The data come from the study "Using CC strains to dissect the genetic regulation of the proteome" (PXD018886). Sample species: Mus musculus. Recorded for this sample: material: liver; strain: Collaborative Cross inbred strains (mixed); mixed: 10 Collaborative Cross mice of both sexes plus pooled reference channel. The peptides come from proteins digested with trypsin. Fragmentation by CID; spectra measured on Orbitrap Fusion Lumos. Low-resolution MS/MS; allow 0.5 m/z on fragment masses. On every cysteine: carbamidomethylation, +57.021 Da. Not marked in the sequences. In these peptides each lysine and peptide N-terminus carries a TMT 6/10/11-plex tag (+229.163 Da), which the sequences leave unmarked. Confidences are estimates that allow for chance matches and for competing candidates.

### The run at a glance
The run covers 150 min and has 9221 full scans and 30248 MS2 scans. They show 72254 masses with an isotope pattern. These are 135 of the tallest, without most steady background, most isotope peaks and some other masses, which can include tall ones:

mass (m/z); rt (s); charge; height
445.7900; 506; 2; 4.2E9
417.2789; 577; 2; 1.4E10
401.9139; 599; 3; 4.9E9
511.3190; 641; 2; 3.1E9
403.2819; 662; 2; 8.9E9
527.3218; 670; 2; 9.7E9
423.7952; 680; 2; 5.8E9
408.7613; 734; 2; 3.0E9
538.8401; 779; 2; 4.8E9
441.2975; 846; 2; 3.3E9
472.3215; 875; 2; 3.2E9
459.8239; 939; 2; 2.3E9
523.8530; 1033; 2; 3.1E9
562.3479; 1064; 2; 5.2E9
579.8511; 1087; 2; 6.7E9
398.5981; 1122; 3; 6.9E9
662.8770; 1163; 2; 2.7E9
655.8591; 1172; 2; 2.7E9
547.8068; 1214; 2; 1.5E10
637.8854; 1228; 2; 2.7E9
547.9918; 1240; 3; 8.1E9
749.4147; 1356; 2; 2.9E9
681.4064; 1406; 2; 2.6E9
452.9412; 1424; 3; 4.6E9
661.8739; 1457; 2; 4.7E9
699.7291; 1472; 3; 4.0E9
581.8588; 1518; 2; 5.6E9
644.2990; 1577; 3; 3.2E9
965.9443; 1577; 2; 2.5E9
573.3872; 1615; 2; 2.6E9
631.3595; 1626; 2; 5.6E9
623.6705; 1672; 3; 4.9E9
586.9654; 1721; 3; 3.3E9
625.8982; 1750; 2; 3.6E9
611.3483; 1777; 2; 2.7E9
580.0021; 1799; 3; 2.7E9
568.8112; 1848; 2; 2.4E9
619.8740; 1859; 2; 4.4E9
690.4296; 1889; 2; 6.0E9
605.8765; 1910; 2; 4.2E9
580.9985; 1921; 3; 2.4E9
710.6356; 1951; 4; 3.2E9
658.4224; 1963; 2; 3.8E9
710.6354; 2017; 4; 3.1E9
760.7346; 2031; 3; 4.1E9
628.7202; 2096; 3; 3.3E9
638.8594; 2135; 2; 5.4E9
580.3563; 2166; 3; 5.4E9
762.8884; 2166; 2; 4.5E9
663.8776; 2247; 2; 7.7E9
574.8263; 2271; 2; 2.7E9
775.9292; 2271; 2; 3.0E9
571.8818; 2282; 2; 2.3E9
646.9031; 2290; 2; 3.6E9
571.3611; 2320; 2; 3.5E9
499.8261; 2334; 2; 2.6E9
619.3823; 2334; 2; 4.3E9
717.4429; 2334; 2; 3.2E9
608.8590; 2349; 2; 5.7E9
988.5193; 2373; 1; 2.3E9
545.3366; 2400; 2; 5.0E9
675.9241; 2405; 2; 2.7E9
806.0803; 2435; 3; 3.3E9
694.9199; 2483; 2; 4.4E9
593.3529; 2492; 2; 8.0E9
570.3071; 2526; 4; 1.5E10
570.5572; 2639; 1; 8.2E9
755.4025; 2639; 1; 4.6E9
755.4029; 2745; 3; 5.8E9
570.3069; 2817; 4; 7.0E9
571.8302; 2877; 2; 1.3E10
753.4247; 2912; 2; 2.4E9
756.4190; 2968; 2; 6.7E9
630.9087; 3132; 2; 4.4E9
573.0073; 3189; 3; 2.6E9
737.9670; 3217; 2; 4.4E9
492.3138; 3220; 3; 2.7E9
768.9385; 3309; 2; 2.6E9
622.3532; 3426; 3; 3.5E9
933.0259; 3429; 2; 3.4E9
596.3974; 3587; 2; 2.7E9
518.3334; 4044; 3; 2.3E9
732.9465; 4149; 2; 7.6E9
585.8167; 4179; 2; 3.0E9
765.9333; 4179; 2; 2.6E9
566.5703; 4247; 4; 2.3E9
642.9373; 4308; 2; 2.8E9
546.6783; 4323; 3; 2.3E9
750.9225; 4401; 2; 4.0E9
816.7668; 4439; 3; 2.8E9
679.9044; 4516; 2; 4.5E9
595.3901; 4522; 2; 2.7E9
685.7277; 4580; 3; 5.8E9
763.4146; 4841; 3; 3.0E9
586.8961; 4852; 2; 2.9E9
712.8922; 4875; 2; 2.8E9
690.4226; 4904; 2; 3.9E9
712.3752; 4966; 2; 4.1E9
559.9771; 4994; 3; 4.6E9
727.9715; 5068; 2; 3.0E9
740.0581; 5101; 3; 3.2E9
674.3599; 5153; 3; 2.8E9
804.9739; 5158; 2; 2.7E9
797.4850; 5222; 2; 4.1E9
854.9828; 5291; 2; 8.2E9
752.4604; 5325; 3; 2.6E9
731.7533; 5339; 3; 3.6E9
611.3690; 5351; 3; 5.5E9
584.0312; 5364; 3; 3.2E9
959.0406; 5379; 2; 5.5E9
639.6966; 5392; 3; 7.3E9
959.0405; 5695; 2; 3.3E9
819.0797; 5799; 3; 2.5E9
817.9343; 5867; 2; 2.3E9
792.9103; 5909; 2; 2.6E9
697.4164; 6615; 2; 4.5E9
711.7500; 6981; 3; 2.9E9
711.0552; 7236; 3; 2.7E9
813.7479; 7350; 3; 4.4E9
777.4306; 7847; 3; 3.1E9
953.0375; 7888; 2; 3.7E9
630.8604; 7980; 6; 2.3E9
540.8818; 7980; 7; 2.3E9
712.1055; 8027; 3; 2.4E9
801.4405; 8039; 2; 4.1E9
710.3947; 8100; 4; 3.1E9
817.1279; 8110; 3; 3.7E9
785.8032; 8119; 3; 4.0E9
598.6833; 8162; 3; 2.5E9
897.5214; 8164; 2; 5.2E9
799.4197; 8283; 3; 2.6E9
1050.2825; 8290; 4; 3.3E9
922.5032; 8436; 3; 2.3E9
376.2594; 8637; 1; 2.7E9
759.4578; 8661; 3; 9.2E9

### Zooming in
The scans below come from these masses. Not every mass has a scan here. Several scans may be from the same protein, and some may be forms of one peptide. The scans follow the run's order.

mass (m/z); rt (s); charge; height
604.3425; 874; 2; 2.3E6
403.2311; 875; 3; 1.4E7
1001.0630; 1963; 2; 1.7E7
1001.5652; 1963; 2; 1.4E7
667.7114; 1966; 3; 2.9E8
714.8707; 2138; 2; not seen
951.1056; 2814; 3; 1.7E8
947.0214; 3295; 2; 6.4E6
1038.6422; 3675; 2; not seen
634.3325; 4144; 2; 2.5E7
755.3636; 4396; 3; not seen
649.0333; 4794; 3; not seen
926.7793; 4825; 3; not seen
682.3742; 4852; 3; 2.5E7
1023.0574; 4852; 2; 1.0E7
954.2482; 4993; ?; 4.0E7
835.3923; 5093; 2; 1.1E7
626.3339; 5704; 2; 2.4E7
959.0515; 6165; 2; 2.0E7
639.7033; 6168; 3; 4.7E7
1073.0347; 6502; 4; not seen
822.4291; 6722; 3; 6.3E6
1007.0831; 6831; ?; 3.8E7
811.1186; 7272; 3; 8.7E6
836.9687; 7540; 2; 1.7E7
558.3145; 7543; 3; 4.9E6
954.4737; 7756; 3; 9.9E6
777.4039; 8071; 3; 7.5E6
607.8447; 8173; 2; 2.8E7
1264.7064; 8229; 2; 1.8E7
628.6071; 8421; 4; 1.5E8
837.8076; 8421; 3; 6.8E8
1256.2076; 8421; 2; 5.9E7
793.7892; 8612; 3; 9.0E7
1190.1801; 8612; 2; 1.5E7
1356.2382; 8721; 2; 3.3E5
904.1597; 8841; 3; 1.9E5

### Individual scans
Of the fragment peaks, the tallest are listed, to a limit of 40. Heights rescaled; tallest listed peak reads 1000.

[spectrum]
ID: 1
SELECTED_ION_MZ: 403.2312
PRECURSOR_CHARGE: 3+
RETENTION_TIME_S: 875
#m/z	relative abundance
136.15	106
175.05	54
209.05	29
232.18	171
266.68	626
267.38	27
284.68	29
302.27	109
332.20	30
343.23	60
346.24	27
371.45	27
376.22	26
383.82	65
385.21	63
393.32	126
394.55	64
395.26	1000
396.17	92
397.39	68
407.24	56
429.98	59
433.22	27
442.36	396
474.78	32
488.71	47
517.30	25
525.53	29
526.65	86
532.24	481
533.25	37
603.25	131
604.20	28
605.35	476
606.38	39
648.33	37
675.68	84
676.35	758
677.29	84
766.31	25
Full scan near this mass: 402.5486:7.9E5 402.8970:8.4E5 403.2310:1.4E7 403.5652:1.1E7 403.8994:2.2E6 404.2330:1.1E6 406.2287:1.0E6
Fragment ions:
ion	m/z
y1	175.05
y2	232.18
y3	395.26
y4	532.24
y4(2+)	266.68
y5	603.25
y5(2+)	302.27
y6	766.31
y6(2+)	383.82
y7(2+)	433.22
b1	343.23
b2	442.36
b3	605.35
b4	676.35
b5(2+)	407.24
b6(2+)	488.71
b7(2+)	517.30
immonium Y	136.15
y3 isotope	396.17
y4 isotope	533.25
y5 isotope	604.20
b3 isotope	606.38
b4 isotope	677.29
ID: LVYAHYGR
Posterior probability: 0.99
Source protein: Transferrin receptor protein 2 (Tfr2, Q9JKX3)

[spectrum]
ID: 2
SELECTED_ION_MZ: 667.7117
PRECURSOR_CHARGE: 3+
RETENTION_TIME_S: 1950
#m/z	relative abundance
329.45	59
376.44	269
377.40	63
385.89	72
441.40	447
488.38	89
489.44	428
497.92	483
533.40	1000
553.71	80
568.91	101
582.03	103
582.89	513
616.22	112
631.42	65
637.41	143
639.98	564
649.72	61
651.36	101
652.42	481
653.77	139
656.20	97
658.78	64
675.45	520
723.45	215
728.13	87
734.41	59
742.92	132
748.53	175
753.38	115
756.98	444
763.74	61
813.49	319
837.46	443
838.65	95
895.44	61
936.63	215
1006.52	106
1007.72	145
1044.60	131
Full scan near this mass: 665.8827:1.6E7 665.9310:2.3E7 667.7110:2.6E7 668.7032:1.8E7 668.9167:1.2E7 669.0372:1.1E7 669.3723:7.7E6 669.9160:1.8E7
Fragment ions:
ion	m/z
y1	376.44
y2	489.44
y3	652.42
y4	723.45
y5	837.46
y6	936.63
y7	1007.72
b2	488.38
b3	616.22
b4	753.38
b5(2+)	441.40
b6(2+)	497.92
b7(2+)	533.40
b8(2+)	582.89
b9(2+)	639.98
b10(2+)	675.45
b11(2+)	756.98
b12(2+)	813.49
y5 isotope	838.65
ID: EEQHQLAVNAYLK
Posterior probability: 0.99
Source protein: Eukaryotic translation initiation factor 3 subunit A (Eif3a, P23116)

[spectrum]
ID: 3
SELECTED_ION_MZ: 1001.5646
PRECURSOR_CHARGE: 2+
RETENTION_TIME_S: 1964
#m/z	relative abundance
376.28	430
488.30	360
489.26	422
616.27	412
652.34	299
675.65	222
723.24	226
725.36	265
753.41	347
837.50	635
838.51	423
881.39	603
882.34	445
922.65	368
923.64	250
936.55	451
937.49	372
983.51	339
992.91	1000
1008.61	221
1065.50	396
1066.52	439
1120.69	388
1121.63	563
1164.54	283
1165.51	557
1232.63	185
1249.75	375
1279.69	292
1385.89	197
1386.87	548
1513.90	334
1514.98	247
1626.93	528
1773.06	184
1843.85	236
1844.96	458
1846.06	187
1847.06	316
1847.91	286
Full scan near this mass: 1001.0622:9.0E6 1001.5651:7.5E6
Against scan 2, this peptide measures about 1.00 Da heavier. The peaks in common include scan 2's b2, b3, b4, y1, y2, y3 and y4.
Fragment ions:
ion	m/z
y1	376.28
y2	489.26
y3	652.34
y4	723.24
y7	1008.61
y8	1121.63
y9	1249.75
y10	1386.87
b2	488.30
b3	616.27
b4	753.41
b5	881.39
b7	1065.50
b8	1164.54
b9	1279.69
b11	1513.90
b12	1626.93
y9-NH3	1232.63
a4	725.36
parent-H2O(2+)	992.91
ID: EEQHQLAVN[Deamidated]AYLK
Posterior probability: 0.70
Next best: EEQHQLAVNAYLK with an M+1 precursor, probability 0.20
Either deamidation, or the instrument picked a heavier isotope.
Source protein: Eukaryotic translation initiation factor 3 subunit A (Eif3a, P23116)

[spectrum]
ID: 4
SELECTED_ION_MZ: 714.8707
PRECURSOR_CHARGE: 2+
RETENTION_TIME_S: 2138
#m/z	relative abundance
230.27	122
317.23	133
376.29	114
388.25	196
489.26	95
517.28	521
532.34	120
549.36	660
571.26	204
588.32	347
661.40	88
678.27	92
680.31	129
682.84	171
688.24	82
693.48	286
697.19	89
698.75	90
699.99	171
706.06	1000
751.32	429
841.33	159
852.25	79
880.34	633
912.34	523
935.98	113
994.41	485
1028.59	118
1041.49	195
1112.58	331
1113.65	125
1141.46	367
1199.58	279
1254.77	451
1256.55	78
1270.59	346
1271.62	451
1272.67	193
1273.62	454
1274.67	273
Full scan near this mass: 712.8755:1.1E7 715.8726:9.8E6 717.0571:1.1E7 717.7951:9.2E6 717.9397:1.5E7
Fragment ions:
ion	m/z
y4	549.36
y5	678.27
y6	841.33
y7	912.34
y8	1041.49
y9	1112.58
b1	317.23
b2	388.25
b3	517.28
b4	588.32
b5	751.32
b6	880.34
b7	994.41
b8	1141.46
b9	1254.77
y4-NH3	532.34
y5-NH3	661.40
a3	489.26
a6	852.25
parent-H2O(2+)	706.06
y9 isotope	1113.65
ID: SAEAYENFLR
Posterior probability: 0.99
Source protein: Paired amphipathic helix protein Sin3a (Sin3a, Q60520)

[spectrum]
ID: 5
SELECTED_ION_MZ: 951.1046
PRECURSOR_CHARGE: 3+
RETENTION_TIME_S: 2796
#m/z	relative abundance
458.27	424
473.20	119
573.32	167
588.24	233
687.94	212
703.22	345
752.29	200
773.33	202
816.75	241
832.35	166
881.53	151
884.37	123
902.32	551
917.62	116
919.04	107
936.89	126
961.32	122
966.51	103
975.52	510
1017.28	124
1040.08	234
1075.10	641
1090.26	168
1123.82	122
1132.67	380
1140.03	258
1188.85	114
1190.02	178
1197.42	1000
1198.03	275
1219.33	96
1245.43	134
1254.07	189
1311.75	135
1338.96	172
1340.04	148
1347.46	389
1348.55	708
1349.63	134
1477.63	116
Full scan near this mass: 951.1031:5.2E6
Fragment ions:
ion	m/z
y4	458.27
y5	573.32
y7	773.33
y8	902.32
y10(2+)	687.94
y11(2+)	752.29
y12(2+)	816.75
y13(2+)	881.53
y16(2+)	1075.10
y17(2+)	1132.67
y18(2+)	1190.02
b2	473.20
b3	588.24
b4	703.22
b5	832.35
b6	961.32
b7	1090.26
b8	1219.33
b9	1348.55
b10	1477.63
b12(2+)	975.52
b13(2+)	1040.08
b15(2+)	1140.03
b16(2+)	1197.42
b17(2+)	1254.07
b19(2+)	1338.96
y8-H2O	884.37
y14-H2O(2+)	936.89
b12-H2O(2+)	966.51
b9 isotope	1349.63
ID: NEDDEEEEEEKDEAEDLLGR
Posterior probability: 0.99
Source protein: FACT complex subunit SPT16 (Supt16h, Q920B9)

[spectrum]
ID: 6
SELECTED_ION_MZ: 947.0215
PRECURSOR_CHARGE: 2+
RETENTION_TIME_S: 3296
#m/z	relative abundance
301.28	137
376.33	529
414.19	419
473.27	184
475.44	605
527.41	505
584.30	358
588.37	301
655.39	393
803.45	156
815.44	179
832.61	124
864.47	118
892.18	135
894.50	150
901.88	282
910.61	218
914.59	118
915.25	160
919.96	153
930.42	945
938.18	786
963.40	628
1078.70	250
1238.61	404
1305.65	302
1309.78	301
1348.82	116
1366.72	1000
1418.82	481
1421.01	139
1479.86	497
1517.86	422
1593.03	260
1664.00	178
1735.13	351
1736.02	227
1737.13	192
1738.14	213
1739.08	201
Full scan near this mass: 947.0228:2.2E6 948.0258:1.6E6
Fragment ions:
ion	m/z
y1	376.33
y2	475.44
y3	588.37
y5	803.45
y6	963.40
y7	1078.70
y8	1238.61
y9	1309.78
y10	1366.72
y11	1479.86
y12	1593.03
b1	301.28
b2	414.19
b3	527.41
b4	584.30
b5	655.39
b6	815.44
b7	930.42
b10	1305.65
b11	1418.82
b12	1517.86
y6-H2O(2+)	473.27
y10-H2O	1348.82
parent-H2O(2+)	938.18
ID: ALLGACDCSQIVK
Posterior probability: 0.90

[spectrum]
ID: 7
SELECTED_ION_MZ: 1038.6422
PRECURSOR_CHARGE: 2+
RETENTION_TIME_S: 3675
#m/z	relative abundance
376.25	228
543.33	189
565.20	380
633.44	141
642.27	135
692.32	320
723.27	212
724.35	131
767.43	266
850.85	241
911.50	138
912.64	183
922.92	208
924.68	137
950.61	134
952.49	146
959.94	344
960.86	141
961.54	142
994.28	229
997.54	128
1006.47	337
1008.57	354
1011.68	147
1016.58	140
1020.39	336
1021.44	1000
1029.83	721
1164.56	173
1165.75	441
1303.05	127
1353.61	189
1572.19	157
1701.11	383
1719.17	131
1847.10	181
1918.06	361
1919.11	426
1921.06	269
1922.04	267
Fragment ions:
ion	m/z
y1	376.25
y3	633.44
y8	1164.56
y11(2+)	767.43
b3	543.33
b4	642.27
b6	911.50
b7	1008.57
ID: ALEVIRPAHILQEK with an M+1 precursor
Posterior probability: 0.35
Next best: another sequence or form, probability 0.65
Source protein: Eukaryotic translation initiation factor 3 subunit A (Eif3a, P23116), if the peptide is right

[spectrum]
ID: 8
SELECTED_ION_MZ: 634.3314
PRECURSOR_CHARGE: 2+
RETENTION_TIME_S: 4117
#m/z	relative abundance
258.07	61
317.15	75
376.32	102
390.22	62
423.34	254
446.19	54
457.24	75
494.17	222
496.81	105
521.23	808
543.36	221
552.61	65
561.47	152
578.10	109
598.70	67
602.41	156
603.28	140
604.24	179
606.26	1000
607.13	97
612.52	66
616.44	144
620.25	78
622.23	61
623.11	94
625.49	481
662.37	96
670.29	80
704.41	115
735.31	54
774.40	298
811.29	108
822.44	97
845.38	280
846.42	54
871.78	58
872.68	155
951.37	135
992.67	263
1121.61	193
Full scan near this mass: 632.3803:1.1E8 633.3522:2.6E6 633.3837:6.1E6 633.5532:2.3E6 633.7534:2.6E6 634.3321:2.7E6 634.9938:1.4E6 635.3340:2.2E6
Fragment ions:
ion	m/z
y3	423.34
y4	494.17
y7	811.29
b2	457.24
b3	604.24
b5	774.40
b6	845.38
b7	992.67
b8	1121.61
y2-H2O	258.07
parent-H2O(2+)	625.49
b6 isotope	846.42
ID: LNFGLAM[Oxidation]EQ
Posterior probability: 0.99
Source protein: Triokinase/FMN cyclase (Tkfc, Q8VC30)

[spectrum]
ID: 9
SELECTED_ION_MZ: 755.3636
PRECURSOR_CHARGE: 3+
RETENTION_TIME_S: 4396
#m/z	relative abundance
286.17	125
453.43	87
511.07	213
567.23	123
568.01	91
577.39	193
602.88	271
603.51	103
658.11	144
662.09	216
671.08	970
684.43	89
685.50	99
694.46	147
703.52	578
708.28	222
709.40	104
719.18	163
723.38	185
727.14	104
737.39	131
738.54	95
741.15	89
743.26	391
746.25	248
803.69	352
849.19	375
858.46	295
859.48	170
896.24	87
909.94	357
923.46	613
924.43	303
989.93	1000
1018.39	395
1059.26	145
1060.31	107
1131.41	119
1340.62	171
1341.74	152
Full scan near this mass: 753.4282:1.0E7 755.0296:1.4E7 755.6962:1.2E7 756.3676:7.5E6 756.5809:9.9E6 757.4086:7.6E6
Fragment ions: nothing assigned
ID: unknown

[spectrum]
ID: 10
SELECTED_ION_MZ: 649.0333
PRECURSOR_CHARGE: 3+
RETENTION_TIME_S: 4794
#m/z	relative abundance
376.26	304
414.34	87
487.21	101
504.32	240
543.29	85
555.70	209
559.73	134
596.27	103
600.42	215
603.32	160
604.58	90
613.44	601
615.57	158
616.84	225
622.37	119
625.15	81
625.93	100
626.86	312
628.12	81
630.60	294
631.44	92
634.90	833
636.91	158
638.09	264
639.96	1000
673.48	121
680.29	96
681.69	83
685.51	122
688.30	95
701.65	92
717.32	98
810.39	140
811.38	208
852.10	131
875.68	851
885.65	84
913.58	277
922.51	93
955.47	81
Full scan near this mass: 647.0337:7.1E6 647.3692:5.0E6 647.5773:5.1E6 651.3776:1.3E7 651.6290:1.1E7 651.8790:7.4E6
Fragment ions:
ion	m/z
y6	600.42
y9	955.47
b4	680.29
b8(2+)	616.84
b9(2+)	673.48
y8(2+) or b5(2+)	414.34
y5 or b3	543.29
y10(2+) or b7(2+)	559.73
ID: LLSHFYQNLGPGTIR
Posterior probability: 0.80
Next best: another sequence or form, probability 0.20
Source protein: Alpha-2-antiplasmin (Serpinf2, Q61247), if the peptide is right

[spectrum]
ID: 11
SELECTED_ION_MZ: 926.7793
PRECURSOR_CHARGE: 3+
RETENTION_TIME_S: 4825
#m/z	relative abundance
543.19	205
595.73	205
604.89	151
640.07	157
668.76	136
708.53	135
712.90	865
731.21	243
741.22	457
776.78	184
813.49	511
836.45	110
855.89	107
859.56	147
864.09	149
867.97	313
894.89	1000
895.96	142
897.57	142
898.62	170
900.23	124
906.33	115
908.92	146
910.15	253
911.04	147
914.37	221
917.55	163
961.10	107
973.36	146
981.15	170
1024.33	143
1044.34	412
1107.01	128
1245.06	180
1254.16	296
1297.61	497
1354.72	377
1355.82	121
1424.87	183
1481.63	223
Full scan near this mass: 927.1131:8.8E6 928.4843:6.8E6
Fragment ions:
ion	m/z
y5	543.19
y7	731.21
y11	973.36
y12	1044.34
y16	1424.87
y16(2+)	712.90
y17	1481.63
y17(2+)	741.22
y18(2+)	776.78
y21(2+)	906.33
b4	708.53
b5	836.45
b10	1297.61
b11	1354.72
b15(2+)	867.97
b25(2+)	1254.16
y21-H2O(2+)	897.57
b25-H2O(2+)	1245.06
b7 or b20(2+)	1024.33
b11 isotope	1355.82
ID: SMFLQMGTTAGPPGEAGGGAGMAEAPR
Posterior probability: 0.99
Source protein: Neurabin-2 (Ppp1r9b, Q6R891)

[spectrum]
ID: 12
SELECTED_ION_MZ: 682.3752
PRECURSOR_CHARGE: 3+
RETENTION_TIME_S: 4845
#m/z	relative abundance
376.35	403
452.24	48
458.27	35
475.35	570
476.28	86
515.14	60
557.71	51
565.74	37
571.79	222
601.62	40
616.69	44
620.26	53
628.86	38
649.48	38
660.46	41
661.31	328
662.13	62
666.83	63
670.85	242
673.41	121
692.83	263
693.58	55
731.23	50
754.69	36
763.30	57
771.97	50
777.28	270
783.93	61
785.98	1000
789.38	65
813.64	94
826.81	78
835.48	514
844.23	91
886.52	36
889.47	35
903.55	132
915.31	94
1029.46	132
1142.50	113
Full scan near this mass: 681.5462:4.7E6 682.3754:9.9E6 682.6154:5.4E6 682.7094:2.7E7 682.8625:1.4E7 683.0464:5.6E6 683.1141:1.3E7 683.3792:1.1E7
Fragment ions:
ion	m/z
y1	376.35
y2	475.35
y3	661.31
y4	789.38
y5	903.55
y5(2+)	452.24
y7(2+)	565.74
b4	731.23
b6	915.31
b7	1029.46
b7(2+)	515.14
b8	1142.50
b8(2+)	571.79
b9(2+)	628.86
b10(2+)	692.83
b11(2+)	785.98
b12(2+)	835.48
b11-H2O(2+) or b11-NH3(2+)	777.28
b5 or y12(2+)	844.23
y2 isotope	476.28
y3 isotope	662.13
ID: QEEDLANINQWVK
Posterior probability: 0.99
Source protein: Alpha-2-antiplasmin (Serpinf2, Q61247)

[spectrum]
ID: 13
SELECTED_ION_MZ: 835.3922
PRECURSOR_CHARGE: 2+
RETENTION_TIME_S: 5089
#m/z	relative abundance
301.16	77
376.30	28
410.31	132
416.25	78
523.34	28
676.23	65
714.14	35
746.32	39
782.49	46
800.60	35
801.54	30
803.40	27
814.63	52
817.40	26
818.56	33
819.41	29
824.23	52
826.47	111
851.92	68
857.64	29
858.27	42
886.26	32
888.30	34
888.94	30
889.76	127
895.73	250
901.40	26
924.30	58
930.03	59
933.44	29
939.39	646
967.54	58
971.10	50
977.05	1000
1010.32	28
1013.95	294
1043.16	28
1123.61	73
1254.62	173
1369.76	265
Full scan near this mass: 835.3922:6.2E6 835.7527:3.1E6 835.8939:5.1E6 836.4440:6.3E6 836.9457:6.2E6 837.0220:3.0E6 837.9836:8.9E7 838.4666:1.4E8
Fragment ions:
ion	m/z
y3	301.16
y4	416.25
y8	888.30
b5	782.49
b6	895.73
b8	1123.61
b9	1254.62
b10	1369.76
parent-H2O(2+)	826.47
ID: M[Oxidation]FGSNLDLMDPGQ
Posterior probability: 0.99
Source protein: cAMP-dependent protein kinase type II-alpha regulatory subunit (Prkar2a, P12367)

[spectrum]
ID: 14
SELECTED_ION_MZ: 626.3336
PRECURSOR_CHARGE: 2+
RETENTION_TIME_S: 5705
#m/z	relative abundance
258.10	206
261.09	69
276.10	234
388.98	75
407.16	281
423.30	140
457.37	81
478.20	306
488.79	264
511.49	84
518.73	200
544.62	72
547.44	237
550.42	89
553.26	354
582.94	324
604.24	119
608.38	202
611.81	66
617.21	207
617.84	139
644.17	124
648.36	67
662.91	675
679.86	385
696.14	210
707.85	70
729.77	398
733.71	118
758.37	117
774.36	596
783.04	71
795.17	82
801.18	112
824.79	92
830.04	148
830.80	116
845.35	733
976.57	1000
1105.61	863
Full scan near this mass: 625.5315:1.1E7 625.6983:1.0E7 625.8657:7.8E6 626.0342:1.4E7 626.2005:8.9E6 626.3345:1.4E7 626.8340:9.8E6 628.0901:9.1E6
Relative to scan 8, the neutral mass is about 16.00 Da lighter. Recurring here: scan 8's b2, b3 and b5. Shifted by that mass: that scan's b7 to 976.57, b8 to 1105.61, y3 to 407.16, y4 to 478.20.
Fragment ions:
ion	m/z
y2	276.10
y3	407.16
y4	478.20
y6	648.36
b2	457.37
b3	604.24
b5	774.36
b7	976.57
b8	1105.61
y2-H2O	258.10
parent-H2O(2+)	617.21
ID: LNFGLAMEQ
Posterior probability: 0.99
Source protein: Triokinase/FMN cyclase (Tkfc, Q8VC30)

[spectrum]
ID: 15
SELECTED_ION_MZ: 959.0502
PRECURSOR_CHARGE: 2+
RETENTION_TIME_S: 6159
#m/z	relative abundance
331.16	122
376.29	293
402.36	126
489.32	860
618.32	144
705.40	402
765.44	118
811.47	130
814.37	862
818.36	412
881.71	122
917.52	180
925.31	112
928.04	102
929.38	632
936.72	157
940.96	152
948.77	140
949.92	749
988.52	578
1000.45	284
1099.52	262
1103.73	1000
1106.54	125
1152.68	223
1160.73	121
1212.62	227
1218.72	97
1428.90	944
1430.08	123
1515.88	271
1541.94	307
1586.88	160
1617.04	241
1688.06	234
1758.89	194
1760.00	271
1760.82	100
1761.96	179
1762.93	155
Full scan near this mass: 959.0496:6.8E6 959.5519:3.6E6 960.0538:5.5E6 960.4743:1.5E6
Fragment ions:
ion	m/z
y1	376.29
y3	618.32
y4	705.40
y5	818.36
y6	917.52
y7	988.52
y8	1103.73
y9	1218.72
y11	1428.90
y12	1515.88
y13	1586.88
b1	331.16
b2	402.36
b6	814.37
b7	929.38
b8	1000.45
b9	1099.52
b10	1212.62
b13	1541.94
y2 or b3	489.32
parent-H2O(2+)	949.92
y11 isotope	1430.08
ID: TASPLDDAVLSELK
Posterior probability: 0.99
Source protein: ATP synthase peripheral stalk subunit OSCP, mitochondrial (Atp5po, Q9DB20)

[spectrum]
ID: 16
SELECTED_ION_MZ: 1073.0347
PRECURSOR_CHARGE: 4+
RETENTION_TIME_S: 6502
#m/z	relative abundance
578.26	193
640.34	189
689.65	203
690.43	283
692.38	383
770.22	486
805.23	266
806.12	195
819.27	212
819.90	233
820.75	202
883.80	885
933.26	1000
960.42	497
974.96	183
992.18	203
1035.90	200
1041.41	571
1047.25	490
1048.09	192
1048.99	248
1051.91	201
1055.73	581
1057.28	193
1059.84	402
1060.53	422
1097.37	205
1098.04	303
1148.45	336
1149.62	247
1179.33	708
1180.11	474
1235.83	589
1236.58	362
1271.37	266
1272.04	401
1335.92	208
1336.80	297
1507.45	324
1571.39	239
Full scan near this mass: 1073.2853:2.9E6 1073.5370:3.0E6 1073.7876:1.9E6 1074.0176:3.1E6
Fragment ions:
ion	m/z
y5	578.26
y6	692.38
y7	805.23
y8	933.26
y10	1047.25
y11	1148.45
b9(2+)	640.34
b10(2+)	689.65
b11(2+)	770.22
b12(2+)	819.90
b13(2+)	883.80
b16(2+)	1041.41
b17(2+)	1097.37
b18(2+)	1179.33
b19(2+)	1235.83
b20(2+)	1271.37
b21(2+)	1335.92
y11 isotope	1149.62
ID: QLQHIVSDEVCVQVTDLYLAENNNGATGGQLNSQTSR with an M+1 precursor
Posterior probability: 0.80
Next best: another sequence or form, probability 0.20
Source protein: Paired amphipathic helix protein Sin3a (Sin3a, Q60520), if the peptide is right

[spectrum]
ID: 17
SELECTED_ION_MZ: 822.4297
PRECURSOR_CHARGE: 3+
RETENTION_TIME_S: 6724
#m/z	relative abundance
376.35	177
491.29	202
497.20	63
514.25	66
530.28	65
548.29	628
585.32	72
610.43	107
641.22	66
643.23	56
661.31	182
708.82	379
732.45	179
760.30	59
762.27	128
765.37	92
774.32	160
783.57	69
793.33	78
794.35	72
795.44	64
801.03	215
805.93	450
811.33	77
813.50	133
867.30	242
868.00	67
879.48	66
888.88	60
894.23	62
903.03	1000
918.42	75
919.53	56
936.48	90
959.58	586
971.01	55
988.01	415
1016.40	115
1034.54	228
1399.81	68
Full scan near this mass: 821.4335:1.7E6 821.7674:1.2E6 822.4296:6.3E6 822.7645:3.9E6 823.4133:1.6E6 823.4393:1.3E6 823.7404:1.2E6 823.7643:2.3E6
Fragment ions:
ion	m/z
y1	376.35
y2	491.29
y3	548.29
y4	661.31
b3	514.25
b4	585.32
b6	879.48
b7	936.48
b12(2+)	708.82
b13(2+)	774.32
b15(2+)	903.03
b16(2+)	959.58
b17(2+)	988.01
y3-H2O	530.28
b3-NH3	497.20
b8-NH3	1016.40
y5 or b5	732.45
y12(2+) or b13-H2O(2+)	765.37
y14(2+) or b14(2+)	867.30
ID: NGIAFM[Oxidation]GPPSQAMWALGDK
Posterior probability: 0.99
Source protein: Acetyl-CoA carboxylase 1 (Acaca, Q5SWU9)

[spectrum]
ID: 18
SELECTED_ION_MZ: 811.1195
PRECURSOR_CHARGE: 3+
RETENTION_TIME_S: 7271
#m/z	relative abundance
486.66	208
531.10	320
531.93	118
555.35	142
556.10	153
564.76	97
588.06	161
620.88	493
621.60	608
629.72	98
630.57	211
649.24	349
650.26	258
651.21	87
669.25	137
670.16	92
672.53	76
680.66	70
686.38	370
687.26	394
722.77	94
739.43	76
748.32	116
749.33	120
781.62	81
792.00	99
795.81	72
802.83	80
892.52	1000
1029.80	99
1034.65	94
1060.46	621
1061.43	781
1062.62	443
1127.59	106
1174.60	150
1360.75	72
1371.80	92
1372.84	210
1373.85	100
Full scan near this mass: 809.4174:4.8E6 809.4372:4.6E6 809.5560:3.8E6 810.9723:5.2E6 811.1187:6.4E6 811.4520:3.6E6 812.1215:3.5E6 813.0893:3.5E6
Fragment ions:
ion	m/z
y5	649.24
y6	748.32
y9	1060.46
y9(2+)	531.10
y12(2+)	687.26
b4	556.10
b5	669.25
b11(2+)	629.72
b12	1371.80
b12(2+)	686.38
b6-NH3	739.43
b10-H2O	1127.59
b11-H2O(2+)	620.88
ID: VGLGISQSSSLLPSQVPFETR
Posterior probability: 0.90
Source protein: Phosphatidylinositol-3,5-bisphosphate 3-phosphatase MTMR3 (Mtmr3, Q8K296)

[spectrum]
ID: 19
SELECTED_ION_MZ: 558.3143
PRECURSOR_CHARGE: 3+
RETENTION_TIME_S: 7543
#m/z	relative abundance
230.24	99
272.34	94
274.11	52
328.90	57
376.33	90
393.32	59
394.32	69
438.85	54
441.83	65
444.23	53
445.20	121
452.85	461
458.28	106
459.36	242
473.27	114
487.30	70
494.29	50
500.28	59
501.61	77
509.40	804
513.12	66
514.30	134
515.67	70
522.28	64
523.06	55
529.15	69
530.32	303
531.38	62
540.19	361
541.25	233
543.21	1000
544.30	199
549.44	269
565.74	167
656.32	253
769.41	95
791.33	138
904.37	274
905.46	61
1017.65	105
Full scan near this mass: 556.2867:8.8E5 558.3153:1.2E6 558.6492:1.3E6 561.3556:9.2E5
Fragment ions:
ion	m/z
y2	274.11
y5	543.21
y5(2+)	272.34
y6	656.32
y6(2+)	328.90
y7	769.41
y8(2+)	441.83
b5	791.33
b6	904.37
b6(2+)	452.85
b7	1017.65
b7(2+)	509.40
b8(2+)	565.74
y7-H2O(2+)	376.33
b7-H2O(2+)	500.28
y5 isotope	544.30
b6 isotope	905.46
ID: MGFPEIILPGDVR
Posterior probability: 0.99
Source protein: Dedicator of cytokinesis protein 5 (Dock5, B2RY04)

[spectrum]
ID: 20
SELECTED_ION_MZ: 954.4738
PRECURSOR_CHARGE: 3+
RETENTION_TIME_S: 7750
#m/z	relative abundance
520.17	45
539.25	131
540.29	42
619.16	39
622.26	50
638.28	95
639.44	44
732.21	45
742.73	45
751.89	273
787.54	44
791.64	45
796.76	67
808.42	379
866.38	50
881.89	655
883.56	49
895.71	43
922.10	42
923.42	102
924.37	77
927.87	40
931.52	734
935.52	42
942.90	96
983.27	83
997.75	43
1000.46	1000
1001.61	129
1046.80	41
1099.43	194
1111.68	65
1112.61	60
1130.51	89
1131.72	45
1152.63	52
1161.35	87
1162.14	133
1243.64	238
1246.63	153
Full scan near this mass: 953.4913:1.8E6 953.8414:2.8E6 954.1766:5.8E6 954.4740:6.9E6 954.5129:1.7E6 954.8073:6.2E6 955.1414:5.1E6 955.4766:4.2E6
Fragment ions:
ion	m/z
y8	1000.46
y9	1099.43
y10	1246.63
y15(2+)	866.38
b8	1130.51
b9	1243.64
b12(2+)	751.89
b13(2+)	808.42
b14(2+)	881.89
b15(2+)	931.52
y8 isotope	1001.61
ID: VTSTDSYFLSDGLFVPEDQLENR
Posterior probability: 0.90
Source protein: UPF0489 protein C5orf22 homolog (Q8BGC1)

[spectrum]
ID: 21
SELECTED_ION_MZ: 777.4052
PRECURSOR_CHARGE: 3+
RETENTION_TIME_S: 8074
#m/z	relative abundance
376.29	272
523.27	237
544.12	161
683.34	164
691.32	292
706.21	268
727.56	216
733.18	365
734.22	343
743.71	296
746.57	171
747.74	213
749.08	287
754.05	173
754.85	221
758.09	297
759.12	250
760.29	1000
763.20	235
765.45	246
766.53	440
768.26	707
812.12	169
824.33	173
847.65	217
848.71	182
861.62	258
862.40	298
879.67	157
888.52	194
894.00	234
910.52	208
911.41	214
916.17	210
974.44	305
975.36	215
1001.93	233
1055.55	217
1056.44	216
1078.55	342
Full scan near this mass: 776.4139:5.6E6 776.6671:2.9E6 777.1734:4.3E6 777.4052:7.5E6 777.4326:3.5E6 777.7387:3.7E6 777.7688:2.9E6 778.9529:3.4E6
Fragment ions:
ion	m/z
y4	544.12
y8	1055.55
b4	733.18
b6	974.44
b11(2+)	824.33
b6 isotope	975.36
ID: CPVFLQWLDCVHQLQR with an M+2 precursor
Posterior probability: 0.50
Next best: another sequence or form, probability 0.50
Source protein: Phosphatidylinositol-3,5-bisphosphate 3-phosphatase MTMR3 (Mtmr3, Q8K296), if the peptide is right

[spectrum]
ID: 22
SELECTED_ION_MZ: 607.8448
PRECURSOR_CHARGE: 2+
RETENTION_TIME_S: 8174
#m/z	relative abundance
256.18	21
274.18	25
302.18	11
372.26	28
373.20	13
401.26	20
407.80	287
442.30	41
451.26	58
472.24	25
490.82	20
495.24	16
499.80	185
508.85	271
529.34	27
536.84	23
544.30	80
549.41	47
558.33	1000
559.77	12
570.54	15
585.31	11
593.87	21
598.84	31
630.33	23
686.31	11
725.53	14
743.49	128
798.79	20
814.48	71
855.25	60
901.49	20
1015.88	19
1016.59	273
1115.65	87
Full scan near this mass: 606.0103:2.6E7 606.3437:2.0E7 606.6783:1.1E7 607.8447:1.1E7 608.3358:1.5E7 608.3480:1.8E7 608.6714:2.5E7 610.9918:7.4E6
Fragment ions: nothing assigned
ID: no reliable match

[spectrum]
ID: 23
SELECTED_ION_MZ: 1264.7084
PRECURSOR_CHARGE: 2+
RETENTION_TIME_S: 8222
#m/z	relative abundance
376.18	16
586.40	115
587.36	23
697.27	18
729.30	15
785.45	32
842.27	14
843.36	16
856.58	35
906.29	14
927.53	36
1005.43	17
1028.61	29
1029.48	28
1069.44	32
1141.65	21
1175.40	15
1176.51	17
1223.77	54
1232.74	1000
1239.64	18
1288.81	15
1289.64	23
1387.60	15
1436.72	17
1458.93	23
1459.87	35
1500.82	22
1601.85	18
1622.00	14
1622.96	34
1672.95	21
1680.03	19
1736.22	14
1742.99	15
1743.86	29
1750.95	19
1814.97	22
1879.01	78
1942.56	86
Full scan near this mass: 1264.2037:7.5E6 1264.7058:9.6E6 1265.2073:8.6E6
Fragment ions:
ion	m/z
y1	376.18
y3	586.40
y5	785.45
y6	856.58
y7	927.53
y8	1028.61
y9	1141.65
y12	1458.93
b9	1069.44
b11	1239.64
y3 isotope	587.36
ID: M[Oxidation]GGSSGALYGLFLTAAAQPLK with an M+1 precursor
Posterior probability: 0.99
Source protein: Triokinase/FMN cyclase (Tkfc, Q8VC30)

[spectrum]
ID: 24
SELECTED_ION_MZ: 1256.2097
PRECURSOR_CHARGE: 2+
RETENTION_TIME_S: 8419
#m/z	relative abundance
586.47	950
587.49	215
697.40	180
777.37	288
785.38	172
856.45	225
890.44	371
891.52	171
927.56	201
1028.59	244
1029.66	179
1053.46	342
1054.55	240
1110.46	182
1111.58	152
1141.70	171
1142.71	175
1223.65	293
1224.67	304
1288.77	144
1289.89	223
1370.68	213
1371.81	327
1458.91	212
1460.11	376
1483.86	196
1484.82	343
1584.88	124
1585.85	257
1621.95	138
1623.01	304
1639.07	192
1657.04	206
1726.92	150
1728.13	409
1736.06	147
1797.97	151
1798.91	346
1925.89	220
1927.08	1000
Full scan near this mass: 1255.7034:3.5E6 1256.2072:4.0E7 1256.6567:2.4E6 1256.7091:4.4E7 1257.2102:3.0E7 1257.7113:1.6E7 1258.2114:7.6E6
Fragment ions:
ion	m/z
y3	586.47
y5	785.38
y6	856.45
y7	927.56
y8	1028.59
y9	1141.70
y10	1288.77
y12	1458.91
y13	1621.95
b7	777.37
b8	890.44
b9	1053.46
b10	1110.46
b11	1223.65
b12	1370.68
b13	1483.86
b14	1584.88
b16	1726.92
b17	1797.97
b18	1925.89
y4-NH3	697.40
y3 isotope	587.49
b8 isotope	891.52
y8 isotope	1029.66
b9 isotope	1054.55
b10 isotope	1111.58
ID: MGGSSGALYGLFLTAAAQPLK
Posterior probability: 0.99
Source protein: Triokinase/FMN cyclase (Tkfc, Q8VC30)

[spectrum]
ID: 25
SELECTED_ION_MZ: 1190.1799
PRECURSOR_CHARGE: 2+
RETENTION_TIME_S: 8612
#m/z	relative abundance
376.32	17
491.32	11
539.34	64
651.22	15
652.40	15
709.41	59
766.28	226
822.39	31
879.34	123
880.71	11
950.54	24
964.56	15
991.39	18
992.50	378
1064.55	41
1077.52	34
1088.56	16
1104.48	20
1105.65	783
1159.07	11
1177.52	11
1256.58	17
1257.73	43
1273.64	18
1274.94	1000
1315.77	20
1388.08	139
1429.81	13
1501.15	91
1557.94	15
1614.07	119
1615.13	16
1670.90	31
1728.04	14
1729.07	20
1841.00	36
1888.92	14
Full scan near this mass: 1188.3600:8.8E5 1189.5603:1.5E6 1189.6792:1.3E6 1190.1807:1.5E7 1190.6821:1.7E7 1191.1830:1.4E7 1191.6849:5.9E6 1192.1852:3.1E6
Fragment ions:
ion	m/z
y1	376.32
y2	539.34
y3	652.40
y4	709.41
y5	822.39
y6	950.54
y7	1064.55
y9	1274.94
y10	1388.08
y11	1501.15
y12	1614.07
b2	491.32
b4	766.28
b5	879.34
b6	992.50
b7	1105.65
b9	1315.77
b10	1429.81
b12	1670.90
b14	1841.00
y9-NH3	1257.73
b7-NH3	1088.56
a7	1077.52
y12 isotope	1615.13
ID: NFCDILIPLNQLGIYK
Posterior probability: 0.99
Source protein: Peroxisomal membrane protein 11A (Pex11a, Q9Z211)

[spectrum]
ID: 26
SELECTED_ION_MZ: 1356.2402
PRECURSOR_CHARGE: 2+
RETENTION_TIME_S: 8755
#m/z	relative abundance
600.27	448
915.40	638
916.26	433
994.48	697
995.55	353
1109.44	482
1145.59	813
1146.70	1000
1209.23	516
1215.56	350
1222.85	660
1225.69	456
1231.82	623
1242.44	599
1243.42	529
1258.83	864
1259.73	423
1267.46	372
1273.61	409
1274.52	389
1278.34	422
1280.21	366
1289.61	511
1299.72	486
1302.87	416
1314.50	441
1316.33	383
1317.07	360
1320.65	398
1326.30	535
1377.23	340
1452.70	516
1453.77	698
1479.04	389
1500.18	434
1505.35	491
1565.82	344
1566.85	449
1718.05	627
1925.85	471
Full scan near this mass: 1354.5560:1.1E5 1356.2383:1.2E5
Fragment ions:
ion	m/z
y7	994.48
y8	1109.44
y11	1452.70
y12	1565.82
b4	600.27
b7	915.40
b9	1145.59
b7 isotope	916.26
y7 isotope	995.55
ID: AEGISVEMVIVEDDSAFTVLK with an M+1 precursor
Posterior probability: 0.85
Next best: another sequence or form, probability 0.15
Source protein: Triokinase/FMN cyclase (Tkfc, Q8VC30)

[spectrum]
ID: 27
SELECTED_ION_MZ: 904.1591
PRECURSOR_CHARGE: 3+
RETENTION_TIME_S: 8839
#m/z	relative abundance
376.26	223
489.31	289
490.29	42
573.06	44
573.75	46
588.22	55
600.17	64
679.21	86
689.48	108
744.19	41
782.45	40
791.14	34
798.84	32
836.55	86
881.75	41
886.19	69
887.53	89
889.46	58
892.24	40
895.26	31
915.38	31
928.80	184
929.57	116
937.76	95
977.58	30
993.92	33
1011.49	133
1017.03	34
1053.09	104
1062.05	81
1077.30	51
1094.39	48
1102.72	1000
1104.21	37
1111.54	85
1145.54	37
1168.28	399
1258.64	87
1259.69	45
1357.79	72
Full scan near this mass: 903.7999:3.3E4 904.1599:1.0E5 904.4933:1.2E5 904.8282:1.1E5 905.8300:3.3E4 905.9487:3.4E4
Fragment ions:
ion	m/z
y1	376.26
y2	489.31
y4	689.48
y5	836.55
b7	915.38
b9	1145.54
b10	1258.64
b11	1357.79
b11(2+)	679.21
b16(2+)	937.76
b17(2+)	1011.49
b18(2+)	1062.05
b19(2+)	1111.54
b20(2+)	1168.28
y7-NH3	977.58
b16-H2O(2+)	928.80
b18-H2O(2+)	1053.09
b19-H2O(2+)	1102.72
a7	887.53
y2 isotope	490.29
b10 isotope	1259.69
ID: AEGISVEMVIVEDDSAFTVLK
Posterior probability: 0.99
Source protein: Triokinase/FMN cyclase (Tkfc, Q8VC30)

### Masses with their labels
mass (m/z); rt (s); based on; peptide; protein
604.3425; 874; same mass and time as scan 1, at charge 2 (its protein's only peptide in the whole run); LVYAHYGR; Tfr2 (rests on one peptide)
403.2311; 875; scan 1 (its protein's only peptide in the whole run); LVYAHYGR; Tfr2 (rests on one peptide)
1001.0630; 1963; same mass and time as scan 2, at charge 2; EEQHQLAVNAYLK; Eif3a
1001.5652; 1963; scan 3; EEQHQLAVN[Deamidated]AYLK (uncertain); Eif3a
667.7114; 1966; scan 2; EEQHQLAVNAYLK; Eif3a
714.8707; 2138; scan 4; SAEAYENFLR; Sin3a
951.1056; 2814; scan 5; NEDDEEEEEEKDEAEDLLGR; Supt16h
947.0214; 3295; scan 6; ALLGACDCSQIVK; -
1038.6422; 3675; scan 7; ALEVIRPAHILQEK with an M+1 precursor (only a guess); Eif3a, if the peptide is right
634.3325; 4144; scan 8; LNFGLAM[Oxidation]EQ; Tkfc
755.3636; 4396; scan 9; no label; -
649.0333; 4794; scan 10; LLSHFYQNLGPGTIR (uncertain); Serpinf2, if the peptide is right
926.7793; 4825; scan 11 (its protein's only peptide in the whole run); SMFLQMGTTAGPPGEAGGGAGMAEAPR; Ppp1r9b (rests on one peptide)
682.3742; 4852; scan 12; QEEDLANINQWVK; Serpinf2
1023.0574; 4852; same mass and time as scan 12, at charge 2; QEEDLANINQWVK; Serpinf2
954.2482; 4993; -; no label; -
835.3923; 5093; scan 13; M[Oxidation]FGSNLDLMDPGQ; Prkar2a
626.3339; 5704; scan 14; LNFGLAMEQ; Tkfc
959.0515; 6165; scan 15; TASPLDDAVLSELK; Atp5po
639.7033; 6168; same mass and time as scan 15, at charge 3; TASPLDDAVLSELK; Atp5po
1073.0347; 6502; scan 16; QLQHIVSDEVCVQVTDLYLAENNNGATGGQLNSQTSR with an M+1 precursor (uncertain); Sin3a, if the peptide is right
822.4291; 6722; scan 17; NGIAFM[Oxidation]GPPSQAMWALGDK; Acaca
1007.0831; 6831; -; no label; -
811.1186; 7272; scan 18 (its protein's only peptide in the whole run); VGLGISQSSSLLPSQVPFETR; Mtmr3 (rests on one peptide)
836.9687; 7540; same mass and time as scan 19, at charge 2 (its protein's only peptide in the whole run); MGFPEIILPGDVR; Dock5 (rests on one peptide)
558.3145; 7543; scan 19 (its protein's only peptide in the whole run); MGFPEIILPGDVR; Dock5 (rests on one peptide)
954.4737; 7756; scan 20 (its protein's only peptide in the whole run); VTSTDSYFLSDGLFVPEDQLENR; UPF0489 protein C5orf22 homolog (Q8BGC1) (rests on one peptide)
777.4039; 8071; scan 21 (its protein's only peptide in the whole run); CPVFLQWLDCVHQLQR with an M+2 precursor (only a guess); Mtmr3, if the peptide is right (rests on one peptide)
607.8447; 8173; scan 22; no label; -
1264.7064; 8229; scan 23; M[Oxidation]GGSSGALYGLFLTAAAQPLK with an M+1 precursor; Tkfc
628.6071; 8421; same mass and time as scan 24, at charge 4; MGGSSGALYGLFLTAAAQPLK; Tkfc
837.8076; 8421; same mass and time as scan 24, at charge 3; MGGSSGALYGLFLTAAAQPLK; Tkfc
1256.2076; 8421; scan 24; MGGSSGALYGLFLTAAAQPLK; Tkfc
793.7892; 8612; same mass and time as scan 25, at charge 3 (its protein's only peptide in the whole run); NFCDILIPLNQLGIYK; Pex11a (rests on one peptide)
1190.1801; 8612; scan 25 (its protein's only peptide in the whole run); NFCDILIPLNQLGIYK; Pex11a (rests on one peptide)
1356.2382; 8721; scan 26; AEGISVEMVIVEDDSAFTVLK with an M+1 precursor; Tkfc
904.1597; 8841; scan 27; AEGISVEMVIVEDDSAFTVLK; Tkfc

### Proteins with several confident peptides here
- Scans 8, 14, 23, 24, 26 and 27: 3 peptides of Triokinase/FMN cyclase (Tkfc, Q8VC30). These scans cover residues 116-124, 127-147 and 443-463 of its 578 residues.